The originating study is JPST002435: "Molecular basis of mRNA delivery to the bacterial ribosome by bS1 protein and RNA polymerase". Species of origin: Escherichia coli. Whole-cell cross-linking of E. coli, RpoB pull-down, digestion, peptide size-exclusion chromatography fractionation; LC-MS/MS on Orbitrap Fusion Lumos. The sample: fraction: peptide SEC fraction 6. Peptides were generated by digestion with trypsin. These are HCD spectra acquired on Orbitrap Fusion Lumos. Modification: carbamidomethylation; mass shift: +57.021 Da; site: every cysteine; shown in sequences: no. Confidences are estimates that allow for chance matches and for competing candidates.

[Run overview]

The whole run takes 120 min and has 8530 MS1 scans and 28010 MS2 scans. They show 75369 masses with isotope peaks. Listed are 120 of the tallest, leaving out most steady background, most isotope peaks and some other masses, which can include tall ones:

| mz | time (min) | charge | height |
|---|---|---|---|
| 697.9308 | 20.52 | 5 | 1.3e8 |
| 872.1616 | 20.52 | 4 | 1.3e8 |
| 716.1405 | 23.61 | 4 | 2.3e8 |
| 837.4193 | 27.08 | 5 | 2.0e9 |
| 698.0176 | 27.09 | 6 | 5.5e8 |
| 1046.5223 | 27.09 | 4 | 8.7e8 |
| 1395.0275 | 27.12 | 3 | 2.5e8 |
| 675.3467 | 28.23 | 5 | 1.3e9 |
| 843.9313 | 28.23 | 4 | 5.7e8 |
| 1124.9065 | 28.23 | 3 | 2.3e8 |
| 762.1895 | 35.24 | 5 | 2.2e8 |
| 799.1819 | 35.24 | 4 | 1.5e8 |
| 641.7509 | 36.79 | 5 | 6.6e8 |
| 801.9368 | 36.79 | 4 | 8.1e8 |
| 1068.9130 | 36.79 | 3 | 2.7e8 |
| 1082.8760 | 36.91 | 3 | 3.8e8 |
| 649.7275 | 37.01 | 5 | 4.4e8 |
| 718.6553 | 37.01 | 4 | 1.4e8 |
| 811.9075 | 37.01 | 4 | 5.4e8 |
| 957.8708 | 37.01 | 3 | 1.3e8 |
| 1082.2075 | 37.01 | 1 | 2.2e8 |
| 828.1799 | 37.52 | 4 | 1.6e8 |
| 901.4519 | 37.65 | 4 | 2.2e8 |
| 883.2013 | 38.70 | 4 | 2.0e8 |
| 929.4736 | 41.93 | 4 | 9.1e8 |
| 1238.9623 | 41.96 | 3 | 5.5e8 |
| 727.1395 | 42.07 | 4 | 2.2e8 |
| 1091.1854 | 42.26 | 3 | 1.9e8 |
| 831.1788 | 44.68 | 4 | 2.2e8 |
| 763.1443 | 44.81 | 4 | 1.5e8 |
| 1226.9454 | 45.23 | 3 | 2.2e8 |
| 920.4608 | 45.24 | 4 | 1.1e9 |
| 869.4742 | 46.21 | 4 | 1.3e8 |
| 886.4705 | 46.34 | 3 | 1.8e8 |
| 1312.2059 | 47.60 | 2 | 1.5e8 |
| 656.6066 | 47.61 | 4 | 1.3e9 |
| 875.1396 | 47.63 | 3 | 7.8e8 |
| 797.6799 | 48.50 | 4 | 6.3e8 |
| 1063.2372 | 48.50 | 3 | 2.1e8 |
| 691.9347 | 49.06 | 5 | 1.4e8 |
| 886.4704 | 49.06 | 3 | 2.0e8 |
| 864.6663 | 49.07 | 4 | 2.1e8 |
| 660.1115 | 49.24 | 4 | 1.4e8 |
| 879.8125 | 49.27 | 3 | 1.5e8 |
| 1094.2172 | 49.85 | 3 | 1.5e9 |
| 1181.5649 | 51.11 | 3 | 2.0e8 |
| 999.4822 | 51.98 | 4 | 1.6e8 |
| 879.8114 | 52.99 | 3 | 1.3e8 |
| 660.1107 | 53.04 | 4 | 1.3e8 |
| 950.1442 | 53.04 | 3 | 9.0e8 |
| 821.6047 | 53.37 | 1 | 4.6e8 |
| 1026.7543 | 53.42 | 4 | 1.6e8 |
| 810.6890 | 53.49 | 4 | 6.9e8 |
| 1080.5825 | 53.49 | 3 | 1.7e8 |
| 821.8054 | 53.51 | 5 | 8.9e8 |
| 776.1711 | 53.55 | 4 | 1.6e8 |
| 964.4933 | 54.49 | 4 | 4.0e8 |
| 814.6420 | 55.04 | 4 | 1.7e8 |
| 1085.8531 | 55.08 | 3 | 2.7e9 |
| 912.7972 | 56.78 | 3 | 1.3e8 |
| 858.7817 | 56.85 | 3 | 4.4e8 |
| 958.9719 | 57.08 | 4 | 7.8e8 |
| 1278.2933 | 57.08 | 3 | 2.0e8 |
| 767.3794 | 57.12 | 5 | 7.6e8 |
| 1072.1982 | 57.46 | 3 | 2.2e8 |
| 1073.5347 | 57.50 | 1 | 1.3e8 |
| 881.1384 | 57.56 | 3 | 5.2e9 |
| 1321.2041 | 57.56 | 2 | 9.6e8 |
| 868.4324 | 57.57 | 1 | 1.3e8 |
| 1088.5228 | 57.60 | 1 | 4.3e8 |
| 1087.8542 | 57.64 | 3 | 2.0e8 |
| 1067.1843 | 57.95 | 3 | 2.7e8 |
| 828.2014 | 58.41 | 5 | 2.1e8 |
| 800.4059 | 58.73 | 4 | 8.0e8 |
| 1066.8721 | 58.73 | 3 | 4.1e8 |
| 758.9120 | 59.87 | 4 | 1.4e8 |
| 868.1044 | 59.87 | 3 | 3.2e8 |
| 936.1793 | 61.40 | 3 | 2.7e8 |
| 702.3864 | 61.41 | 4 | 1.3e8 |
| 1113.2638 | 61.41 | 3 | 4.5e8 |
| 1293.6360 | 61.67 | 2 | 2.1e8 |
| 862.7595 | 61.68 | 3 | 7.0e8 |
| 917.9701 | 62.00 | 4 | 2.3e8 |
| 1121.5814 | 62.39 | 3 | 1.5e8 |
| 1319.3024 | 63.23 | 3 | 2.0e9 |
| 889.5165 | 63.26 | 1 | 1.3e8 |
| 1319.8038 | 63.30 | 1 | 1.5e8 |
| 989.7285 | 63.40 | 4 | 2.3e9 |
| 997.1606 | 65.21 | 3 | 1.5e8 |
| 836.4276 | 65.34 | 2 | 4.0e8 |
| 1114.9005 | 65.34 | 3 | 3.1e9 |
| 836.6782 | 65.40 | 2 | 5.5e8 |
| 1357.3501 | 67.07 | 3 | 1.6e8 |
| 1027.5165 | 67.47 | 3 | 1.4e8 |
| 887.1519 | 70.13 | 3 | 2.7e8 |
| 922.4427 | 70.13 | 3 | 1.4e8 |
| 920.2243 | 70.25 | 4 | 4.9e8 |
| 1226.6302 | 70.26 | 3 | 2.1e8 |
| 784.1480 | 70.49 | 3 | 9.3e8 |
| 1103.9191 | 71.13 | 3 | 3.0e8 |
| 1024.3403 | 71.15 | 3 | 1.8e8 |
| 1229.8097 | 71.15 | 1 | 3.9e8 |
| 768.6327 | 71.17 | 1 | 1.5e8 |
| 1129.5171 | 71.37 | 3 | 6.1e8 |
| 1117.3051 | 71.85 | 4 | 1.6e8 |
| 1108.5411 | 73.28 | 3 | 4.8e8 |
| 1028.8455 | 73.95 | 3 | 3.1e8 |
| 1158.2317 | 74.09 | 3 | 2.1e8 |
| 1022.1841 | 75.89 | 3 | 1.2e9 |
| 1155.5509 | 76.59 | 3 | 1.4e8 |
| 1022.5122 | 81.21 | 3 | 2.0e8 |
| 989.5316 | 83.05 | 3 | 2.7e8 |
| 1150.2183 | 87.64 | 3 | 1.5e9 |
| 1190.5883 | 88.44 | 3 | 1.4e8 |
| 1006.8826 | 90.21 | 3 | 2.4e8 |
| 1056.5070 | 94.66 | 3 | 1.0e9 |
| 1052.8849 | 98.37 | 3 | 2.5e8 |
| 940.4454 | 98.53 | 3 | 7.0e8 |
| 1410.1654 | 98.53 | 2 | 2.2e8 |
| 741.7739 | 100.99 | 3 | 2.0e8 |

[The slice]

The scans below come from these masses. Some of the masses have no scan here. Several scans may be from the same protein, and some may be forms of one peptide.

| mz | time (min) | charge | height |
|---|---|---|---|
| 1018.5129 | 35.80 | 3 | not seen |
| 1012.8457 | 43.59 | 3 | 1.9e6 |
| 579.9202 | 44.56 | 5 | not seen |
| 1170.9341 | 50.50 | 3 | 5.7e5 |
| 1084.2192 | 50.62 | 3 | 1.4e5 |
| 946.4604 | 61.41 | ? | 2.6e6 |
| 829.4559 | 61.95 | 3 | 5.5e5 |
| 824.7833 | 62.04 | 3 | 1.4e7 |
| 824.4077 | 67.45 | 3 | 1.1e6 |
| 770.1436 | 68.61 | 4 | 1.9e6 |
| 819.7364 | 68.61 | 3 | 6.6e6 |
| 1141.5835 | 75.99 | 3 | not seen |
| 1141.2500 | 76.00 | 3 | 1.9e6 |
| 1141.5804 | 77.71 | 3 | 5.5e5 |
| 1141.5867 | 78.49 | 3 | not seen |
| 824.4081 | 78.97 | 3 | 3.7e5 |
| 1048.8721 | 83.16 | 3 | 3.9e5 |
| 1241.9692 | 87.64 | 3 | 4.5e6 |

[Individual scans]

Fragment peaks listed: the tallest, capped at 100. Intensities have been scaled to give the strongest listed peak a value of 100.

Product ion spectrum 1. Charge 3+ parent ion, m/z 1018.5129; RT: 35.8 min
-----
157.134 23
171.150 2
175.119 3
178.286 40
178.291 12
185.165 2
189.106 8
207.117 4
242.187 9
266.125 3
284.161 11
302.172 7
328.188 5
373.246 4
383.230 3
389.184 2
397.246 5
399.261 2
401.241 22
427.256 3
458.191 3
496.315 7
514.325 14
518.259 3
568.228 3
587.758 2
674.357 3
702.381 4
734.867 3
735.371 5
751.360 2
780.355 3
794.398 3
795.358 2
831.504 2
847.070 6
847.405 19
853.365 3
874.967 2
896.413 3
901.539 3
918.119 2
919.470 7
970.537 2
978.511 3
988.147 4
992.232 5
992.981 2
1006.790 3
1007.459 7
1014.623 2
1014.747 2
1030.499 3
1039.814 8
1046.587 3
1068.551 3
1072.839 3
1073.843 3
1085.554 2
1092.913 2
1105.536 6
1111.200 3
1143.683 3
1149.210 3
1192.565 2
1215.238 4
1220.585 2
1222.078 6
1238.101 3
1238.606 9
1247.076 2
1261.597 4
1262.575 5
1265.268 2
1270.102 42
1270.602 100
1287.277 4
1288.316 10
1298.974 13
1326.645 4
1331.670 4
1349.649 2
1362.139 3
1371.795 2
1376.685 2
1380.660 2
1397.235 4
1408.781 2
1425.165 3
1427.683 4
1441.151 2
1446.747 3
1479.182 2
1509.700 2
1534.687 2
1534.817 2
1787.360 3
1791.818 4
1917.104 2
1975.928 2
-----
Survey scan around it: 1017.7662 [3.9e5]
Interpreted peaks:
mz,ion
284.161,b3-H2O
302.172,b3
373.246,a4
383.230,b4-H2O
401.241,b4
458.191,internal NDID
496.315,b5-H2O
514.325,b5
518.259,y5
702.381,y7
1192.565,y11-NH3
1238.101,y23-CH4SO++
1238.606,y23-CH4SO++ M+1
1261.597,y23-NH3++
1270.102,y23++
1270.602,y23++ M+1
1326.645,y24++
1509.700,y14
Peptide: TTVVIPPQNDIDLHANDM(+15.99)NFVAIAENGK selected as M+1 - 90%
Source protein: Sulfite reductase [NADPH] hemoprotein beta-component (cysI, Q8X7U2)

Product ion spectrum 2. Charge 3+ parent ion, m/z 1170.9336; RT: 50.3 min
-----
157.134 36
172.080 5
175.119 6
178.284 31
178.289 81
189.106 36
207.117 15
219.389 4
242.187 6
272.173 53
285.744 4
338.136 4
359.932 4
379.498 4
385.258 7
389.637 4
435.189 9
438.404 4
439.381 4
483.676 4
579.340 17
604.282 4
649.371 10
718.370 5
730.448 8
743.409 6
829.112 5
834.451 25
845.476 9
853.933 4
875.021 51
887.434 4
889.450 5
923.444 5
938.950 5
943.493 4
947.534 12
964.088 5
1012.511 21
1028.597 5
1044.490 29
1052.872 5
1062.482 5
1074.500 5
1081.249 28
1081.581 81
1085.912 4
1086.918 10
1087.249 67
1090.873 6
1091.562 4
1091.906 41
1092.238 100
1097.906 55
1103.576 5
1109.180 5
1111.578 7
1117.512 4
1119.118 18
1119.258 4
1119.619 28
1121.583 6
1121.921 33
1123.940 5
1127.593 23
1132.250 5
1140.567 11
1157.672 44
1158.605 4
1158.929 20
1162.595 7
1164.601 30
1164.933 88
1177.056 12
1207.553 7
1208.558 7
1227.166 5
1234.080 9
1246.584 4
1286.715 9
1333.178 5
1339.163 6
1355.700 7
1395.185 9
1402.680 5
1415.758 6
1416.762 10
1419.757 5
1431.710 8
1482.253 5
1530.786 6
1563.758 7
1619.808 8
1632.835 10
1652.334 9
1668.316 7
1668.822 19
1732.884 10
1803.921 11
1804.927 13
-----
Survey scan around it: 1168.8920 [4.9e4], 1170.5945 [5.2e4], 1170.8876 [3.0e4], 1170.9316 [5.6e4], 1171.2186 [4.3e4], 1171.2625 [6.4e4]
Interpreted peaks: no ion series assigned
Peptide: not identified

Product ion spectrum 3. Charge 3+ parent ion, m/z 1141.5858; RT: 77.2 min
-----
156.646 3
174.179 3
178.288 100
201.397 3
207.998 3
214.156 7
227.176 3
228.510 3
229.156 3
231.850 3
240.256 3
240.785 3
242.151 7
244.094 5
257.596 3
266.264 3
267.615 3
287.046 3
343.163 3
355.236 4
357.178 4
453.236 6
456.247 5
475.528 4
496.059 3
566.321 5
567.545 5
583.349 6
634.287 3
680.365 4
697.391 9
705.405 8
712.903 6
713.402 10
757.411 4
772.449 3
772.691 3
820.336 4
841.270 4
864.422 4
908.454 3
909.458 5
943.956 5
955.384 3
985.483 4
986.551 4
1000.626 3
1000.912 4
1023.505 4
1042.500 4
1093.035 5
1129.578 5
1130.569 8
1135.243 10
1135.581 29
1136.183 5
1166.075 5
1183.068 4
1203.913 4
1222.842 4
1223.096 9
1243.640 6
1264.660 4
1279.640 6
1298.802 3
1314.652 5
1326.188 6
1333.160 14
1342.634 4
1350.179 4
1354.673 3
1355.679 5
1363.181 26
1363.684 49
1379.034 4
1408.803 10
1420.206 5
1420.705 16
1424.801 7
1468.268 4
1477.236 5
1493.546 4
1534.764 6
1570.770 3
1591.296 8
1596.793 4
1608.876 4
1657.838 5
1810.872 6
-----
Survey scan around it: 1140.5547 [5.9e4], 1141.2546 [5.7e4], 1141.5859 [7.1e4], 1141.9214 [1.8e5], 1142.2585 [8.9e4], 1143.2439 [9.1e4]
Interpreted peaks:
mz,ion
214.156,a2
242.151,b2
343.163,internal DLN
355.236,b3
453.236,b4-NH3
456.247,internal LDLN
566.321,b5-NH3
583.349,b5
680.365,b6-NH3
697.391,b6
1023.505,y27+++
1042.500,y18++
1135.581,precursor-H2O+++
1223.096,y21++
1279.640,y22++
1354.673,y11
1355.679,y11 M+1
1363.684,y24++
1420.705,y25++
1477.236,y26++
1534.764,y27++
1591.296,y28++
1596.793,y14
1810.872,y16
Peptide: QILDLNPALN(+0.98)FVCIDVANGYSEHFVQFVAK - 70% / QILDLNPALNFVCIDVANGYSEHFVQFVAK selected as M+1 - 5%
A deamidated peptide is hard to tell from a heavier isotope of the unmodified one.
Source protein: GMP reductase (guaC, P60560), if the peptide is right

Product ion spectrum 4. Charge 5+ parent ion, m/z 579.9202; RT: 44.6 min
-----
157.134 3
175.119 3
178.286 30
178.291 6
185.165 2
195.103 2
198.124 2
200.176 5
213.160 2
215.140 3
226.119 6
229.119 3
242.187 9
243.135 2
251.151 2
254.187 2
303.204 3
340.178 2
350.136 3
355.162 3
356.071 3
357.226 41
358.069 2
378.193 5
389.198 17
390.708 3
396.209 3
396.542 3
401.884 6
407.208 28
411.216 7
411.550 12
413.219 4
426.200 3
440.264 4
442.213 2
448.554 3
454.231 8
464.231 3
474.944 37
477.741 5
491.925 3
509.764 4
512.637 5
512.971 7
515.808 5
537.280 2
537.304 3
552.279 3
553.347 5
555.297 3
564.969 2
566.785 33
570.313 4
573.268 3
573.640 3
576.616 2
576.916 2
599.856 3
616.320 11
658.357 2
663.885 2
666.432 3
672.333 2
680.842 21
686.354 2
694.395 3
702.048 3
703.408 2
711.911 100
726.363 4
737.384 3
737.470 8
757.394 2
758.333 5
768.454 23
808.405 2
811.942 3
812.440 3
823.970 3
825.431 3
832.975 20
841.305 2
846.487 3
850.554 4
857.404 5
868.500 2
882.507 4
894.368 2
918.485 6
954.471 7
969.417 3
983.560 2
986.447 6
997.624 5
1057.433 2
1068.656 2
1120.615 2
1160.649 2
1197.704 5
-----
Interpreted peaks: no ion series assigned
Peptide: unknown

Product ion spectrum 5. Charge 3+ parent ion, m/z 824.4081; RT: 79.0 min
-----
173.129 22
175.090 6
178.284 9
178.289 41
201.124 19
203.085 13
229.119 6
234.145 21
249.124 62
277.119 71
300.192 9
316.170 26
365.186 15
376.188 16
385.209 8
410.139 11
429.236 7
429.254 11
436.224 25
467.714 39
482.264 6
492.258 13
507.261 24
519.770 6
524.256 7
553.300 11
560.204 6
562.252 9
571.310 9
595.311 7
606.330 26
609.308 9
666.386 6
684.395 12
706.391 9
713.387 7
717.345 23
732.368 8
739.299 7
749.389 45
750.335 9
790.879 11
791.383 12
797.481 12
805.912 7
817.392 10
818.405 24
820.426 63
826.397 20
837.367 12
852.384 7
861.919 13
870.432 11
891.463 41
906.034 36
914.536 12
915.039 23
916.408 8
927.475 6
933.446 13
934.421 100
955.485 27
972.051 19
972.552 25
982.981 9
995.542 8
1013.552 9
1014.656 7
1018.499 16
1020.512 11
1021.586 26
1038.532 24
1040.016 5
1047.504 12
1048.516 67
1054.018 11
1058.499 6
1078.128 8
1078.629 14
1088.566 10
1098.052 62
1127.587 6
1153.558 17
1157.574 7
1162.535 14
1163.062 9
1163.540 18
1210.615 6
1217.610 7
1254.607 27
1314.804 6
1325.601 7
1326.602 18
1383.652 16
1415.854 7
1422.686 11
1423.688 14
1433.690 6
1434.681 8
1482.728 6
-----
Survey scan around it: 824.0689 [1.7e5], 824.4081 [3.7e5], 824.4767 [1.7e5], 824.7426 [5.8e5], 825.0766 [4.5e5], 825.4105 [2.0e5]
Interpreted peaks:
mz,ion
175.090,internal AM-CO
201.124,internal EV-CO
203.085,internal AM
229.119,internal EV
234.145,y2
249.124,a2
277.119,b2
365.186,y3
376.188,b3
385.209,internal AAE(+14.02)V
436.224,y4
507.261,y5
519.770,y10++
562.252,b5
606.330,y6
609.308,b11++
717.345,b13++
732.368,y21+++
749.389,y7
790.879,b14++
791.383,b14++ M+1
805.912,y15++
817.392,b15-H2O++
818.405,precursor-H2O+++
820.426,y8
826.397,b15++
861.919,b16++
870.432,y16++
891.463,y9
933.446,b17++
955.485,y18++
982.981,b18++
1018.499,b19++
1020.512,y10-H2O
1038.532,y10
1048.516,y20++
1054.018,b20++
1088.566,b10
1098.052,y21++
1153.558,y11
1163.062,b22++
1217.610,b11
1254.607,y12
1383.652,y13
1433.690,b13
1434.681,b13 M+1
1482.728,y14
Peptide: FEVGEGIEKVETDFAAE(+14.02)VAAMSK - 90%
Source protein: Elongation factor Ts (tsf, P0A6P3)

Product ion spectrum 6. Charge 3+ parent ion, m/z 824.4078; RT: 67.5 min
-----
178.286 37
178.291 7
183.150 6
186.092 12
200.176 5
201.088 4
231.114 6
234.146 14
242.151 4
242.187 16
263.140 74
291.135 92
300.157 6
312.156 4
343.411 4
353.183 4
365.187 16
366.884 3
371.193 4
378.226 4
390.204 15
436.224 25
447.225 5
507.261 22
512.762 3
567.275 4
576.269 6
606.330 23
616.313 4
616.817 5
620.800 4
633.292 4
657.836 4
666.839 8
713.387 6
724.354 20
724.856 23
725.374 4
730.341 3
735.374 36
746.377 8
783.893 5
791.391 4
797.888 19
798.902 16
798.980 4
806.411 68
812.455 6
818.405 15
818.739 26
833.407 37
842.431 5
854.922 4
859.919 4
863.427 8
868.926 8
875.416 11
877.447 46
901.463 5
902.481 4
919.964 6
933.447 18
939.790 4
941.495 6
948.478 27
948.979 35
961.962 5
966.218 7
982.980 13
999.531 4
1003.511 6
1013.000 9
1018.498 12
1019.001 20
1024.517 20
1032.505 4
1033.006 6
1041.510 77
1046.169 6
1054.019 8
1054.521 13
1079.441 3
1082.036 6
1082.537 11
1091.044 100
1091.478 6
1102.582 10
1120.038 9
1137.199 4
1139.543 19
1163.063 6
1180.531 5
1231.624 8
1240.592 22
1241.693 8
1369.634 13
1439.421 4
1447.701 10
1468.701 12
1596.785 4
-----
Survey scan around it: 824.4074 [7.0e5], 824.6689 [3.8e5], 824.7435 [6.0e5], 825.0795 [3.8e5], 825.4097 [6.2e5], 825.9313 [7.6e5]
The same precursor as scan 5, but 11 min earlier. A modification may sit on another residue here, which would move the fragments between the two sites. Recurring here: that scan's b19++, b20++, b22++, y2, y3, y4, y5 and y6.
Interpreted peaks:
mz,ion
201.088,internal AE
234.146,y2
242.151,internal VAA
263.140,a2
291.135,b2
300.157,internal E(+14.02)VG
365.187,y3
371.193,internal AAEV
390.204,b3
436.224,y4
447.225,b4
507.261,y5
512.762,y10++
576.269,b5
606.330,y6
616.313,b11++
616.817,b11++ M+1
620.800,y12++
633.292,b6
657.836,b12-H2O++
666.839,b12++
724.354,b13++
724.856,b13++ M+1
735.374,y7
746.377,b7
797.888,b14++
798.902,y15++
806.411,y8
818.405,precursor-H2O+++
818.739,precursor-NH3+++
833.407,b15++
859.919,b16-H2O++
863.427,y16++
868.926,b16++
875.416,b8
877.447,y9
919.964,y17++
933.447,b17++
948.478,y18++
948.979,y18++ M+1
982.980,b18++
1003.511,b9
1013.000,y19++
1018.498,b19++
1019.001,b19++ M+1
1024.517,y10
1032.505,y20-H2O++
1033.006,y20-NH3++
1041.510,y20++
1054.019,b20++
1054.521,b20++ M+1
1082.036,y21-H2O++
1082.537,y21-NH3++
1091.044,y21++
1102.582,b10
1139.543,y11
1163.063,b22++
1231.624,b11
1240.592,y12
1369.634,y13
1447.701,b13
1468.701,y14
1596.785,y15
Peptide: FE(+14.02)VGEGIEKVETDFAAEVAAMSK - 90%
Source protein: Elongation factor Ts (tsf, P0A6P3)

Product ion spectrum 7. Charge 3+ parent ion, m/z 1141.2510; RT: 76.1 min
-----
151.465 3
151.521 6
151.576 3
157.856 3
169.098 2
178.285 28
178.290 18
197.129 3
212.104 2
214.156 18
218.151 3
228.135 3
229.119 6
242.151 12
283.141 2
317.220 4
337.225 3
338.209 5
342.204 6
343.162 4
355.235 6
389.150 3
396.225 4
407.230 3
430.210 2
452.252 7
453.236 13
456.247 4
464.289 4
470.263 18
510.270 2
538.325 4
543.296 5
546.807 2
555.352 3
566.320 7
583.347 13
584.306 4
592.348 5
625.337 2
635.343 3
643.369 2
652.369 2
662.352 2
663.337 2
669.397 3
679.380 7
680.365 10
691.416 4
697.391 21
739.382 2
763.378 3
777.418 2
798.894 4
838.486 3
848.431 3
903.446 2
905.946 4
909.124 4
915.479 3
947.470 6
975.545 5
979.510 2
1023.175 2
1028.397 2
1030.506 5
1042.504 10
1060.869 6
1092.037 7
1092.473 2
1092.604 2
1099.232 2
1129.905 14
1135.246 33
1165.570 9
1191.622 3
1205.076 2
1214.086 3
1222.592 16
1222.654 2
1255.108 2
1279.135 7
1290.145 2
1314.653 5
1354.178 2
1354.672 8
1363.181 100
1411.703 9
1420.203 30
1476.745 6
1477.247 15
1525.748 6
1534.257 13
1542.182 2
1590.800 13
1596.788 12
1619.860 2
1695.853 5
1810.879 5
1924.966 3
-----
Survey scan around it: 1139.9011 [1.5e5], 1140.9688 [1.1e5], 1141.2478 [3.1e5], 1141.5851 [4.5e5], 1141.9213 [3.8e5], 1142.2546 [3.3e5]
Interpreted peaks:
mz,ion
169.098,internal PA
212.104,internal NP
214.156,a2
218.151,y2
228.135,internal LN
229.119,internal LD
242.151,b2
283.141,internal NPA
317.220,y3
337.225,b3-H2O
338.209,b3-NH3
342.204,internal ILD
343.162,internal DLN
355.235,b3
389.150,internal CID
396.225,internal LNPA
452.252,b4-H2O
453.236,b4-NH3
456.247,internal LDLN
464.289,y4
470.263,b4
543.296,internal PALNF
555.352,a5
566.320,b5-NH3
583.347,b5
592.348,y5
669.397,a6
679.380,b6-H2O
680.365,b6-NH3
691.416,y6
697.391,b6
763.378,y13++
777.418,b7-NH3
798.894,y14++
838.486,y7
848.431,y15++
905.946,y16++
975.545,y8
1023.175,y27+++
1042.504,y18++
1060.869,y28+++
1092.037,y19++
1092.604,b10
1135.246,precursor-H2O+++
1165.570,y20++
1191.622,y10
1214.086,y21-NH3++
1222.592,y21++
1222.654,b11-NH3
1279.135,y22++
1314.653,y23++
1354.178,y24-H2O++
1354.672,y11
1363.181,y24++
1411.703,y12
1420.203,y25++
1476.745,y26++
1477.247,y26++ M+1
1525.748,y13
1534.257,y27++
1590.800,y28++
1596.788,y14
1695.853,y15
1810.879,y16
Peptide: QILDLNPALNFVCIDVANGYSEHFVQFVAK - 99%
Source protein: GMP reductase (guaC, P60560)

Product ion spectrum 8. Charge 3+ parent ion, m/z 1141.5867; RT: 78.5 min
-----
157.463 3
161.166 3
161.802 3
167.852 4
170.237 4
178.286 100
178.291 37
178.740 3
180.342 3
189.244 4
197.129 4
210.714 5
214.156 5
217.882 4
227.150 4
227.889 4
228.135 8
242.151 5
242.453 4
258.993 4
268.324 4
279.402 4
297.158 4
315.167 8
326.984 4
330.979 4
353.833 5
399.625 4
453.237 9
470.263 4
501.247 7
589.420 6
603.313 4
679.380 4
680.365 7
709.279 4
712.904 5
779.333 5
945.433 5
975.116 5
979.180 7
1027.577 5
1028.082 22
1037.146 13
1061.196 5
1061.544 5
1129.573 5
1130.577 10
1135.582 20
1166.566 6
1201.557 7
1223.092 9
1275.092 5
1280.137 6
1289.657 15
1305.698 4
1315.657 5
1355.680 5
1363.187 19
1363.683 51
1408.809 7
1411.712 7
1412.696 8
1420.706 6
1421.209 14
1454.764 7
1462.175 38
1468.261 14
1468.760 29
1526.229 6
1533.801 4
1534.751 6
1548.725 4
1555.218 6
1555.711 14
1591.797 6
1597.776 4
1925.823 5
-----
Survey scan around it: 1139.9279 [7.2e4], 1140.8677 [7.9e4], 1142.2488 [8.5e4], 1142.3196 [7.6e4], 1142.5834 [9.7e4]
Interpreted peaks:
mz,ion
214.156,a2
242.151,b2
453.237,b4-NH3
470.263,b4
679.380,b6-H2O
680.365,b6-NH3
1061.196,y28+++
1135.582,precursor-H2O+++
1223.092,y21++
1363.683,y24++
1411.712,y12
1420.706,y25++
1421.209,y25++ M+1
1468.261,y26-H2O++
1468.760,y26-H2O++ M+1
1526.229,y27-NH3++
1534.751,y27++
1597.776,y14
Peptide: QILDLNPALNFVCIDVAN(+0.98)GYSEHFVQFVAK - 40% / QILDLNPALNFVCIDVANGYSEHFVQ(+0.98)FVAK - 35%
Same sequence; the site is what is uncertain.
Source protein: GMP reductase (guaC, P60560), if the peptide is right

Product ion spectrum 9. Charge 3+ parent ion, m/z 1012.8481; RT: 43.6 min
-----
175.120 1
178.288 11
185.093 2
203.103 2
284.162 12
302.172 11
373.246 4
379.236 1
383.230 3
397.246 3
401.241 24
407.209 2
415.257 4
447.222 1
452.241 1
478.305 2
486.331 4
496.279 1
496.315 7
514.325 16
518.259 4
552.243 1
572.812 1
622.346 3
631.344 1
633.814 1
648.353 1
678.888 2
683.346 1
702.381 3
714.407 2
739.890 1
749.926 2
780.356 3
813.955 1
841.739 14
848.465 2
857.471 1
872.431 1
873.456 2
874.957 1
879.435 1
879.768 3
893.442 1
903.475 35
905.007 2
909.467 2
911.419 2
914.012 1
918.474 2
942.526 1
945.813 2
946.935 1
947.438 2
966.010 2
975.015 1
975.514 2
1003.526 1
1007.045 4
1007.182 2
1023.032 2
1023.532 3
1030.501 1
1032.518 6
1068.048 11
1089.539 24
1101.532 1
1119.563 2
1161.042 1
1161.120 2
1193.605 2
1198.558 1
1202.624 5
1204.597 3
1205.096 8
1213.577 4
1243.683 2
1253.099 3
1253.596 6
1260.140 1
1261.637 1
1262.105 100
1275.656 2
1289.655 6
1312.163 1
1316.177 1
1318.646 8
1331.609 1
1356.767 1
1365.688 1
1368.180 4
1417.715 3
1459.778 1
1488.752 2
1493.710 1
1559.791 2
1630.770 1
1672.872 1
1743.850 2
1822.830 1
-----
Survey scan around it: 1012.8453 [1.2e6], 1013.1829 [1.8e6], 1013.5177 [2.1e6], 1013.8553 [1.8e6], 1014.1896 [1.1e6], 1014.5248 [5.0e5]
Interpreted peaks:
mz,ion
185.093,b2-H2O
203.103,b2
284.162,b3-H2O
302.172,b3
373.246,a4
383.230,b4-H2O
401.241,b4
447.222,y4
486.331,a5
496.315,b5-H2O
514.325,b5
518.259,y5
552.243,internal PPQND
631.344,y6
702.381,y7
872.431,y16++
1193.605,y11
1213.577,y22++
1253.099,y23-H2O++
1253.596,y23-NH3++
1260.140,b23++
1262.105,y23++
1275.656,b12-H2O
1318.646,y24++
1368.180,y25++
1417.715,y26++
1493.710,y14
1630.770,y15
1743.850,y16
Peptide: TTVVIPPQNDIDLHANDMNFVAIAENGK - 90%
Source protein: Sulfite reductase [NADPH] hemoprotein beta-component (cysI, Q8X7U2)

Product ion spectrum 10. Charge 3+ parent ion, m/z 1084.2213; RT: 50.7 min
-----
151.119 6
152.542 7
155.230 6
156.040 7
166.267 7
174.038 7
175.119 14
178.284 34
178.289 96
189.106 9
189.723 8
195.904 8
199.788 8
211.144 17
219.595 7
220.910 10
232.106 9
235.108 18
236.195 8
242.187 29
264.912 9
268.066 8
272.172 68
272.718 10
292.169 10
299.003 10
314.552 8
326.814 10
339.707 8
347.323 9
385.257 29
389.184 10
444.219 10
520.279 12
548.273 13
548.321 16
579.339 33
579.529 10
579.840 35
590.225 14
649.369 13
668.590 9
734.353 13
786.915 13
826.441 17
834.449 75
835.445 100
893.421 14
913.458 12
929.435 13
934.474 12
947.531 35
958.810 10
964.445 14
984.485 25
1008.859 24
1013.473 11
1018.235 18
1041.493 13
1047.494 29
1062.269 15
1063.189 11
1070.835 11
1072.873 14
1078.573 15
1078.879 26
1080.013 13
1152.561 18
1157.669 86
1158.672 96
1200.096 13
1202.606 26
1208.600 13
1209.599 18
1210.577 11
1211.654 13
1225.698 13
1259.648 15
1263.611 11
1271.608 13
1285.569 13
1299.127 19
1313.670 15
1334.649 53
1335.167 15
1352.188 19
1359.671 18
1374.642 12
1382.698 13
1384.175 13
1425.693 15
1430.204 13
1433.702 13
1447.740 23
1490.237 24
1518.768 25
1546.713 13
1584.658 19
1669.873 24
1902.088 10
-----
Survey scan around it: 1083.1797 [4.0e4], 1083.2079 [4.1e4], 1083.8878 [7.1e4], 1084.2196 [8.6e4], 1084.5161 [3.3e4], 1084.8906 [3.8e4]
Interpreted peaks:
mz,ion
175.119,y1
235.108,b2
272.172,y2
385.257,y3
520.279,a5
548.273,b5
548.321,y4
579.339,y10++
579.840,y10++ M+1
649.369,y5
734.353,b6
834.449,y7
947.531,y8
1047.494,b18++
1152.561,b20++
1157.669,y10
1158.672,y10 M+1
1200.096,b21-H2O++
1202.606,y21++
1352.188,y23++
1433.702,b25++
1490.237,b26++
Peptide: AYAEIWLDQ(+0.98)EKVATTDEEPILGQTYLPR - 65% / AYAEIWLDQEKVATTDEEPILGQTYLPR selected as M+1 - 15%
A deamidated peptide is hard to tell from a heavier isotope of the unmodified one.
Source protein: Sulfite reductase [NADPH] hemoprotein beta-component (cysI, Q8X7U2), if the peptide is right

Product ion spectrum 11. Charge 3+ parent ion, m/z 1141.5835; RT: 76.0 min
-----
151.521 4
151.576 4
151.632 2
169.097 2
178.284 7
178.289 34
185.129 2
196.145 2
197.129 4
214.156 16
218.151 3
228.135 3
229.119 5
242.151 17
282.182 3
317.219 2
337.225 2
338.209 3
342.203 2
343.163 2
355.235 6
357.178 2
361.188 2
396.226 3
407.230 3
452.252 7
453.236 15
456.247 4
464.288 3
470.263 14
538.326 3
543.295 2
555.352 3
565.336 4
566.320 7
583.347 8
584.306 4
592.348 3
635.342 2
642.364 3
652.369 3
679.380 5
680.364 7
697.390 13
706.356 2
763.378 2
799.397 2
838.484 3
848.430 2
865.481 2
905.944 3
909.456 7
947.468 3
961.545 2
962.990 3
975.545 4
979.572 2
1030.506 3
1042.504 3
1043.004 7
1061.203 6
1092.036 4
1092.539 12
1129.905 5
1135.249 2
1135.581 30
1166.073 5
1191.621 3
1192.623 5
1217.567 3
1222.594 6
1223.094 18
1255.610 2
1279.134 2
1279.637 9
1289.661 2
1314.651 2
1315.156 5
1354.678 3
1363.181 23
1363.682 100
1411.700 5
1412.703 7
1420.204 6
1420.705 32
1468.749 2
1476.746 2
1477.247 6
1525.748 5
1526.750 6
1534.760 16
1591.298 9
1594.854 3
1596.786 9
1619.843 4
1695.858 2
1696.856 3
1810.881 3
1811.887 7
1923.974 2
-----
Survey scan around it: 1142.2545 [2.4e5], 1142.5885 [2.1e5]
Interpreted peaks:
mz,ion
169.097,internal PA
185.129,internal AL
214.156,a2
218.151,y2
228.135,internal LN
229.119,internal LD
242.151,b2
282.182,internal PAL
317.219,y3
337.225,b3-H2O
338.209,b3-NH3
342.203,internal ILD
343.163,internal DLN
355.235,b3
361.188,internal NFV
396.226,internal LNPA
452.252,b4-H2O
453.236,b4-NH3
456.247,internal LDLN
464.288,y4
470.263,b4
543.295,internal PALNF
555.352,a5
565.336,b5-H2O
566.320,b5-NH3
583.347,b5
592.348,y5
642.364,internal PALNFV
679.380,b6-H2O
680.364,b6-NH3
697.390,b6
706.356,y12++
763.378,y13++
838.484,y7
848.430,y15++
865.481,b8
905.944,y16++
961.545,b9-NH3
975.545,y8
1042.504,y18++
1043.004,y18++ M+1
1092.036,y19++
1092.539,y19++ M+1
1135.249,precursor-H2O+++
1135.581,precursor-NH3+++
1191.621,y10
1192.623,y10 M+1
1222.594,y21++
1223.094,y21++ M+1
1279.134,y22++
1279.637,y22++ M+1
1314.651,y23++
1315.156,y23++ M+1
1354.678,y11
1363.181,y24++
1363.682,y24++ M+1
1411.700,y12
1412.703,y12 M+1
1420.204,y25++
1420.705,y25++ M+1
1476.746,y26++
1477.247,y26++ M+1
1525.748,y13
1526.750,y13 M+1
1596.786,y14
1695.858,y15
1696.856,y15 M+1
1810.881,y16
1811.887,y16 M+1
1923.974,y17
Peptide: QILDLNPALNFVCIDVANGYSEHFVQFVAK selected as M+1 - 85% / QILDLNPALN(+0.98)FVCIDVANGYSEHFVQFVAK - 5%
A deamidated peptide is hard to tell from a heavier isotope of the unmodified one.
Source protein: GMP reductase (guaC, P60560)

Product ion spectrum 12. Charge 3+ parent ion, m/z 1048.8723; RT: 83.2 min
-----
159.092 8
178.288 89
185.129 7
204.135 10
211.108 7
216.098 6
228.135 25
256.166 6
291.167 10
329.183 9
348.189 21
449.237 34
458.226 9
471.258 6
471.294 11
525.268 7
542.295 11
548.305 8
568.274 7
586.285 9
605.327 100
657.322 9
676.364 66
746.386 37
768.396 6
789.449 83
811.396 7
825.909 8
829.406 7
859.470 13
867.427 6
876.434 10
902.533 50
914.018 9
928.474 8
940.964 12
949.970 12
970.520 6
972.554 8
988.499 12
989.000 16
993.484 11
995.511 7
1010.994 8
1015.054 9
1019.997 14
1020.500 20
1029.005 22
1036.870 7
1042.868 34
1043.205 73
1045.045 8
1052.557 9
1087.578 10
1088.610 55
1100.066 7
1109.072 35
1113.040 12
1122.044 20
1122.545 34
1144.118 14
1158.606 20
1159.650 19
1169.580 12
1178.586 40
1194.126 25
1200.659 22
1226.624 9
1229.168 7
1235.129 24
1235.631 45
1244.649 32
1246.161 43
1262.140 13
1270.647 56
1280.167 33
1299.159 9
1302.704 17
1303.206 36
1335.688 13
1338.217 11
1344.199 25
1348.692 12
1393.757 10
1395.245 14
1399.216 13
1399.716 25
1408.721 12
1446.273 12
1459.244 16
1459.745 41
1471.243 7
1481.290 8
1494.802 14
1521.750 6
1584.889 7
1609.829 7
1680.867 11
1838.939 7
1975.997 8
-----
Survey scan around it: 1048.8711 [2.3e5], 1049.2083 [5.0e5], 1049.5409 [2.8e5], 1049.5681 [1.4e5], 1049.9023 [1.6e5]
Interpreted peaks:
mz,ion
159.092,imm(W)
185.129,internal AI
204.135,y2
211.108,b2-NH3
216.098,internal NT
228.135,b2
291.167,y3
329.183,b3
348.189,y4
449.237,y5
458.226,b4
548.305,y6
568.274,b5-H2O
586.285,b5
605.327,y7
657.322,b6
676.364,y8
768.396,b16++
789.449,y9
811.396,b8-H2O
825.909,b17++
829.406,b8
867.427,b18-H2O++
876.434,b18++
902.533,y10
928.474,b9
940.964,b19-H2O++
949.970,b19++
988.499,y20++
989.000,y20++ M+1
993.484,b20++
1019.997,b21-H2O++
1020.500,b21-NH3++
1029.005,b21++
1042.868,precursor-H2O+++
1043.205,precursor-NH3+++
1045.045,y21++
1088.610,y11
1100.066,y23-H2O++
1109.072,y23++
1113.040,b22-H2O++
1122.044,b22++
1122.545,b22++ M+1
1158.606,y24++
1159.650,y12
1169.580,b23-H2O++
1178.586,b23++
1194.126,y25++
1226.624,b24-NH3++
1235.129,b24++
1235.631,b24++ M+1
1244.649,y26++
1262.140,b25-NH3++
1270.647,b25++
1280.167,y27++
1299.159,b26++
1335.688,y28-NH3++
1344.199,y28++
1348.692,b27++
1393.757,y14
1399.216,b28++
1399.716,y29-H2O++
1408.721,y29++
1459.244,y30++
1459.745,y30++ M+1
1471.243,b30++
1494.802,y15
1609.829,y16
1680.867,y17
1838.939,y19
1975.997,y20
Peptide: LNTEQATAVGAIHSAADTFSAWLLAGVTGSGK - 99%
Source protein: Replication restart protein PriA (priA, P17888)

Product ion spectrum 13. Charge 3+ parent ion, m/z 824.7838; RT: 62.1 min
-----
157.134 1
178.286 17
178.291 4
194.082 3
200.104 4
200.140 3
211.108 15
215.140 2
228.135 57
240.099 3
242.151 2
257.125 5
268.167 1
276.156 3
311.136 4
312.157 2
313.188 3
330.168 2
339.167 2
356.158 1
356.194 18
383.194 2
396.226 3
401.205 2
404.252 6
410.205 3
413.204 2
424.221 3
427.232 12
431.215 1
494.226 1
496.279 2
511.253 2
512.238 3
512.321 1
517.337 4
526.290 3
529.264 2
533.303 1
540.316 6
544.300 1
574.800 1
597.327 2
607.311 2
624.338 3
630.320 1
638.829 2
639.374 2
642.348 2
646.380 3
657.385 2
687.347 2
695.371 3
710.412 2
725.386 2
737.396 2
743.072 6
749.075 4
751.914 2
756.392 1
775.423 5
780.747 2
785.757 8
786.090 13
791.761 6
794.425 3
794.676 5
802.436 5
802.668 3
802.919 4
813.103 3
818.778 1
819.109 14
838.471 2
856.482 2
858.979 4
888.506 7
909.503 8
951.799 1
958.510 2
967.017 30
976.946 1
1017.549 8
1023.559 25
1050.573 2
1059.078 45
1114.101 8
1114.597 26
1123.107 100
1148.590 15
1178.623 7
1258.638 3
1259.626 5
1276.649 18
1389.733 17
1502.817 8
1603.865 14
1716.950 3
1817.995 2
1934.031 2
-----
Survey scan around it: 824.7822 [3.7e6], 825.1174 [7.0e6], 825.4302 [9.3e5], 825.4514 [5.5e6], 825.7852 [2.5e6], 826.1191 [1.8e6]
Interpreted peaks:
mz,ion
200.104,internal QA
200.140,a2
211.108,b2-NH3
215.140,internal TI
228.135,b2
242.151,internal LQ
257.125,internal QQ
276.156,y2
312.157,internal IDT-H2O
313.188,internal QAI
330.168,internal IDT
339.167,b3-NH3
356.194,b3
401.205,internal AIDT
404.252,y3
410.205,b4-NH3
427.232,b4
431.215,internal DTIT
512.321,a5
517.337,y4
540.316,b5
574.800,y9++
630.320,y10-NH3++
638.829,y10++
646.380,y5
695.371,y11++
749.075,y19+++
751.914,y12++
756.392,b7
775.423,y6
791.761,y20+++
802.436,y13++
818.778,precursor-H2O+++
819.109,precursor-NH3+++
858.979,y14++
888.506,y7
909.503,y15++
958.510,y16-NH3++
967.017,y16++
1017.549,y8
1023.559,y17++
1050.573,y18-NH3++
1059.078,y18++
1114.101,y19-H2O++
1114.597,y19-NH3++
1123.107,y19++
1148.590,y9
1178.623,y20-NH3++
1258.638,y10-H2O
1259.626,y10-NH3
1276.649,y10
1389.733,y11
1502.817,y12
1603.865,y13
1716.950,y14
1817.995,y15
Peptide: VQQAIDTITLLQMEIEELKEK - 99%
Source protein: Cell division protein ZapB (zapB, P0AF38)

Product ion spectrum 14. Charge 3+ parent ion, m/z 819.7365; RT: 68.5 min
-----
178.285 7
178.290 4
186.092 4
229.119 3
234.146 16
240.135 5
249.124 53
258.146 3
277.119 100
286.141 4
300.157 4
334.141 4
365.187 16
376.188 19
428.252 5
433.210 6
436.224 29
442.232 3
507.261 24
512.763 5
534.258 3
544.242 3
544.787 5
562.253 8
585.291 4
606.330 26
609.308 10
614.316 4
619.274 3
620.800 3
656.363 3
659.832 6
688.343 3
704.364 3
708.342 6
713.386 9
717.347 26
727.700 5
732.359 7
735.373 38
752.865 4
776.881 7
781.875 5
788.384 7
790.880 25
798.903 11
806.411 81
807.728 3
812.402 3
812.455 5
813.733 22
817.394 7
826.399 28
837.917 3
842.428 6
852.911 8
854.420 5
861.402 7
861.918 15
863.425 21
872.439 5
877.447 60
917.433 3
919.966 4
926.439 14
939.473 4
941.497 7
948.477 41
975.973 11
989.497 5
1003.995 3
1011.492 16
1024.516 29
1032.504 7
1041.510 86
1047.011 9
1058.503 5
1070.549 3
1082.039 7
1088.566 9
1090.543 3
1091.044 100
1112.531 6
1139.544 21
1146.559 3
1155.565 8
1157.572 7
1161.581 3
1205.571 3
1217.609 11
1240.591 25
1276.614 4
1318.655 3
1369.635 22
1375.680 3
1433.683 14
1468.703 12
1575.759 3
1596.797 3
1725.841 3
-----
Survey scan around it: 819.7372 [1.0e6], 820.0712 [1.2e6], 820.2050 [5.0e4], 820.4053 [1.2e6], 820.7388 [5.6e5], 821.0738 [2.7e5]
Against scan 6, the neutral mass is about 14.01 Da lighter. Shared peaks include scan 6's y14, y15, y15++, y16++, y17++, y18++, y20++ and y21++. Moved by the same mass: that scan's b2 to 277.119, b3 to 376.188, b4 to 433.210, b5 to 562.253, b6 to 619.274.
Interpreted peaks:
mz,ion
229.119,internal EV
234.146,y2
240.135,internal EK-H2O
249.124,a2
258.146,internal EK
277.119,b2
286.141,internal EVG
300.157,internal EGI
334.141,internal DFA
365.187,y3
376.188,b3
428.252,internal GIEK
433.210,b4
436.224,y4
507.261,y5
512.763,y10++
534.258,a5
544.242,b5-H2O
544.787,b10++
562.253,b5
606.330,y6
609.308,b11++
619.274,b6
620.800,y12++
659.832,b12++
704.364,a7
708.342,b13-H2O++
717.347,b13++
727.700,y21+++
732.359,b7
735.373,y7
781.875,b14-H2O++
790.880,b14++
798.903,y15++
806.411,y8
813.733,precursor-H2O+++
817.394,b15-H2O++
826.399,b15++
852.911,b16-H2O++
854.420,y16-H2O++
861.402,b8
861.918,b16++
863.425,y16++
877.447,y9
917.433,b17-H2O++
919.966,y17++
926.439,b17++
939.473,y18-H2O++
948.477,y18++
975.973,b18++
989.497,b9
1003.995,y19-H2O++
1011.492,b19++
1024.516,y10
1032.504,y20-H2O++
1041.510,y20++
1047.011,b20++
1070.549,b10-H2O
1082.039,y21-H2O++
1088.566,b10
1091.044,y21++
1112.531,b21++
1139.544,y11
1146.559,y22-H2O++
1155.565,y22++
1217.609,b11
1240.591,y12
1318.655,b12
1369.635,y13
1433.683,b13
1468.703,y14
1596.797,y15
1725.841,y16
Peptide: FEVGEGIEKVETDFAAEVAAMSK - 99%
Source protein: Elongation factor Ts (tsf, P0A6P3)

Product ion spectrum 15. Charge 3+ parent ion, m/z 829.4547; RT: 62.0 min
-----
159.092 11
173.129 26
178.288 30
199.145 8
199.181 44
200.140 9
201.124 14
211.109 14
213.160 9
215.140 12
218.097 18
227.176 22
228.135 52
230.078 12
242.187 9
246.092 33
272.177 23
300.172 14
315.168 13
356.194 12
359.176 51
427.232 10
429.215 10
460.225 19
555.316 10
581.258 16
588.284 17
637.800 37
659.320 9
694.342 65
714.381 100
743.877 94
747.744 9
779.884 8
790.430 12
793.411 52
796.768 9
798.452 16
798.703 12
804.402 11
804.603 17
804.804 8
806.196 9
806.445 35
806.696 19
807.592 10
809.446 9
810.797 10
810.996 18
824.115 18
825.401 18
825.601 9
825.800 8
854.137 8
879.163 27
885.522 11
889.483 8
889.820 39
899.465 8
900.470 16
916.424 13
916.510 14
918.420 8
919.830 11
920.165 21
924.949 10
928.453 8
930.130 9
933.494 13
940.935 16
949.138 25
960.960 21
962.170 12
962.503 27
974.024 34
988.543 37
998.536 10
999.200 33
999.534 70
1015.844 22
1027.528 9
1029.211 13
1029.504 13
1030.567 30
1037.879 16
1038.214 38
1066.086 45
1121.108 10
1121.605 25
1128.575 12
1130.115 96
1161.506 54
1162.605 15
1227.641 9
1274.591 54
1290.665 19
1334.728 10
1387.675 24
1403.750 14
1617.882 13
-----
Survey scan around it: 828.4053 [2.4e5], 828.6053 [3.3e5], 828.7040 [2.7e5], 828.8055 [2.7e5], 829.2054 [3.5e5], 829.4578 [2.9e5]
Interpreted peaks:
mz,ion
200.140,a2
211.109,b2-NH3
228.135,b2
356.194,b3
427.232,b4
809.446,y13++
916.510,y15++
974.024,y16++
1030.567,y17++
1066.086,y18++
1121.108,y19-H2O++
1121.605,y19-NH3++
1130.115,y19++
1162.605,y9
1290.665,y10
1403.750,y11
1617.882,y13
Peptide: VQQAIDTITLLQME(+14.02)IEELKEK - 10% / VQQAIDTITLLQMEIE(+14.02)ELKEK - 10% / VQQAIDTITLLQMEIEE(+14.02)LKEK - 10% / VQQAIDTITLLQMEIEELKE(+14.02)K - 10%
Same sequence; the site is what is uncertain.
Source protein: Cell division protein ZapB (zapB, P0AF38), if the peptide is right

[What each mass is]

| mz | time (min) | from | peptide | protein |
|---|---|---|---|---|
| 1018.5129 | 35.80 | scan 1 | TTVVIPPQNDIDLHANDM(+15.99)NFVAIAENGK selected as M+1 | cysI |
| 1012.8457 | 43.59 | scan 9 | TTVVIPPQNDIDLHANDMNFVAIAENGK | cysI |
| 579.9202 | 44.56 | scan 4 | unknown | - |
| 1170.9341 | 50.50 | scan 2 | unknown | - |
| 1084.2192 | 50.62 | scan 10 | AYAEIWLDQ(+0.98)EKVATTDEEPILGQTYLPR (uncertain) | cysI, if the peptide is right |
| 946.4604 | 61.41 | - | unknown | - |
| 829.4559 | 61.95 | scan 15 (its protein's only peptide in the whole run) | VQQAIDTITLLQME(+14.02)IEELKEK (only a guess) | zapB, if the peptide is right (rests on one peptide) |
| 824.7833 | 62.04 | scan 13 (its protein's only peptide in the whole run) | VQQAIDTITLLQMEIEELKEK | zapB (rests on one peptide) |
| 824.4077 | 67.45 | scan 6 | FE(+14.02)VGEGIEKVETDFAAEVAAMSK | tsf |
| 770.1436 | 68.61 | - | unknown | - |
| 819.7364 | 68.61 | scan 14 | FEVGEGIEKVETDFAAEVAAMSK | tsf |
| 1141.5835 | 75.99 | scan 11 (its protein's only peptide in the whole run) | QILDLNPALNFVCIDVANGYSEHFVQFVAK selected as M+1 | guaC (rests on one peptide) |
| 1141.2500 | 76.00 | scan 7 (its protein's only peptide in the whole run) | QILDLNPALNFVCIDVANGYSEHFVQFVAK | guaC (rests on one peptide) |
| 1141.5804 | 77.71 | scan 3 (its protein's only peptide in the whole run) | QILDLNPALN(+0.98)FVCIDVANGYSEHFVQFVAK (uncertain) | guaC, if the peptide is right (rests on one peptide) |
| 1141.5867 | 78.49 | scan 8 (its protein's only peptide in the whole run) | QILDLNPALNFVCIDVAN(+0.98)GYSEHFVQFVAK (only a guess) | guaC, if the peptide is right (rests on one peptide) |
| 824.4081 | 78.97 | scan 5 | FEVGEGIEKVETDFAAE(+14.02)VAAMSK | tsf |
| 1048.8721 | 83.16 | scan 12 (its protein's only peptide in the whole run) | LNTEQATAVGAIHSAADTFSAWLLAGVTGSGK | priA (rests on one peptide) |
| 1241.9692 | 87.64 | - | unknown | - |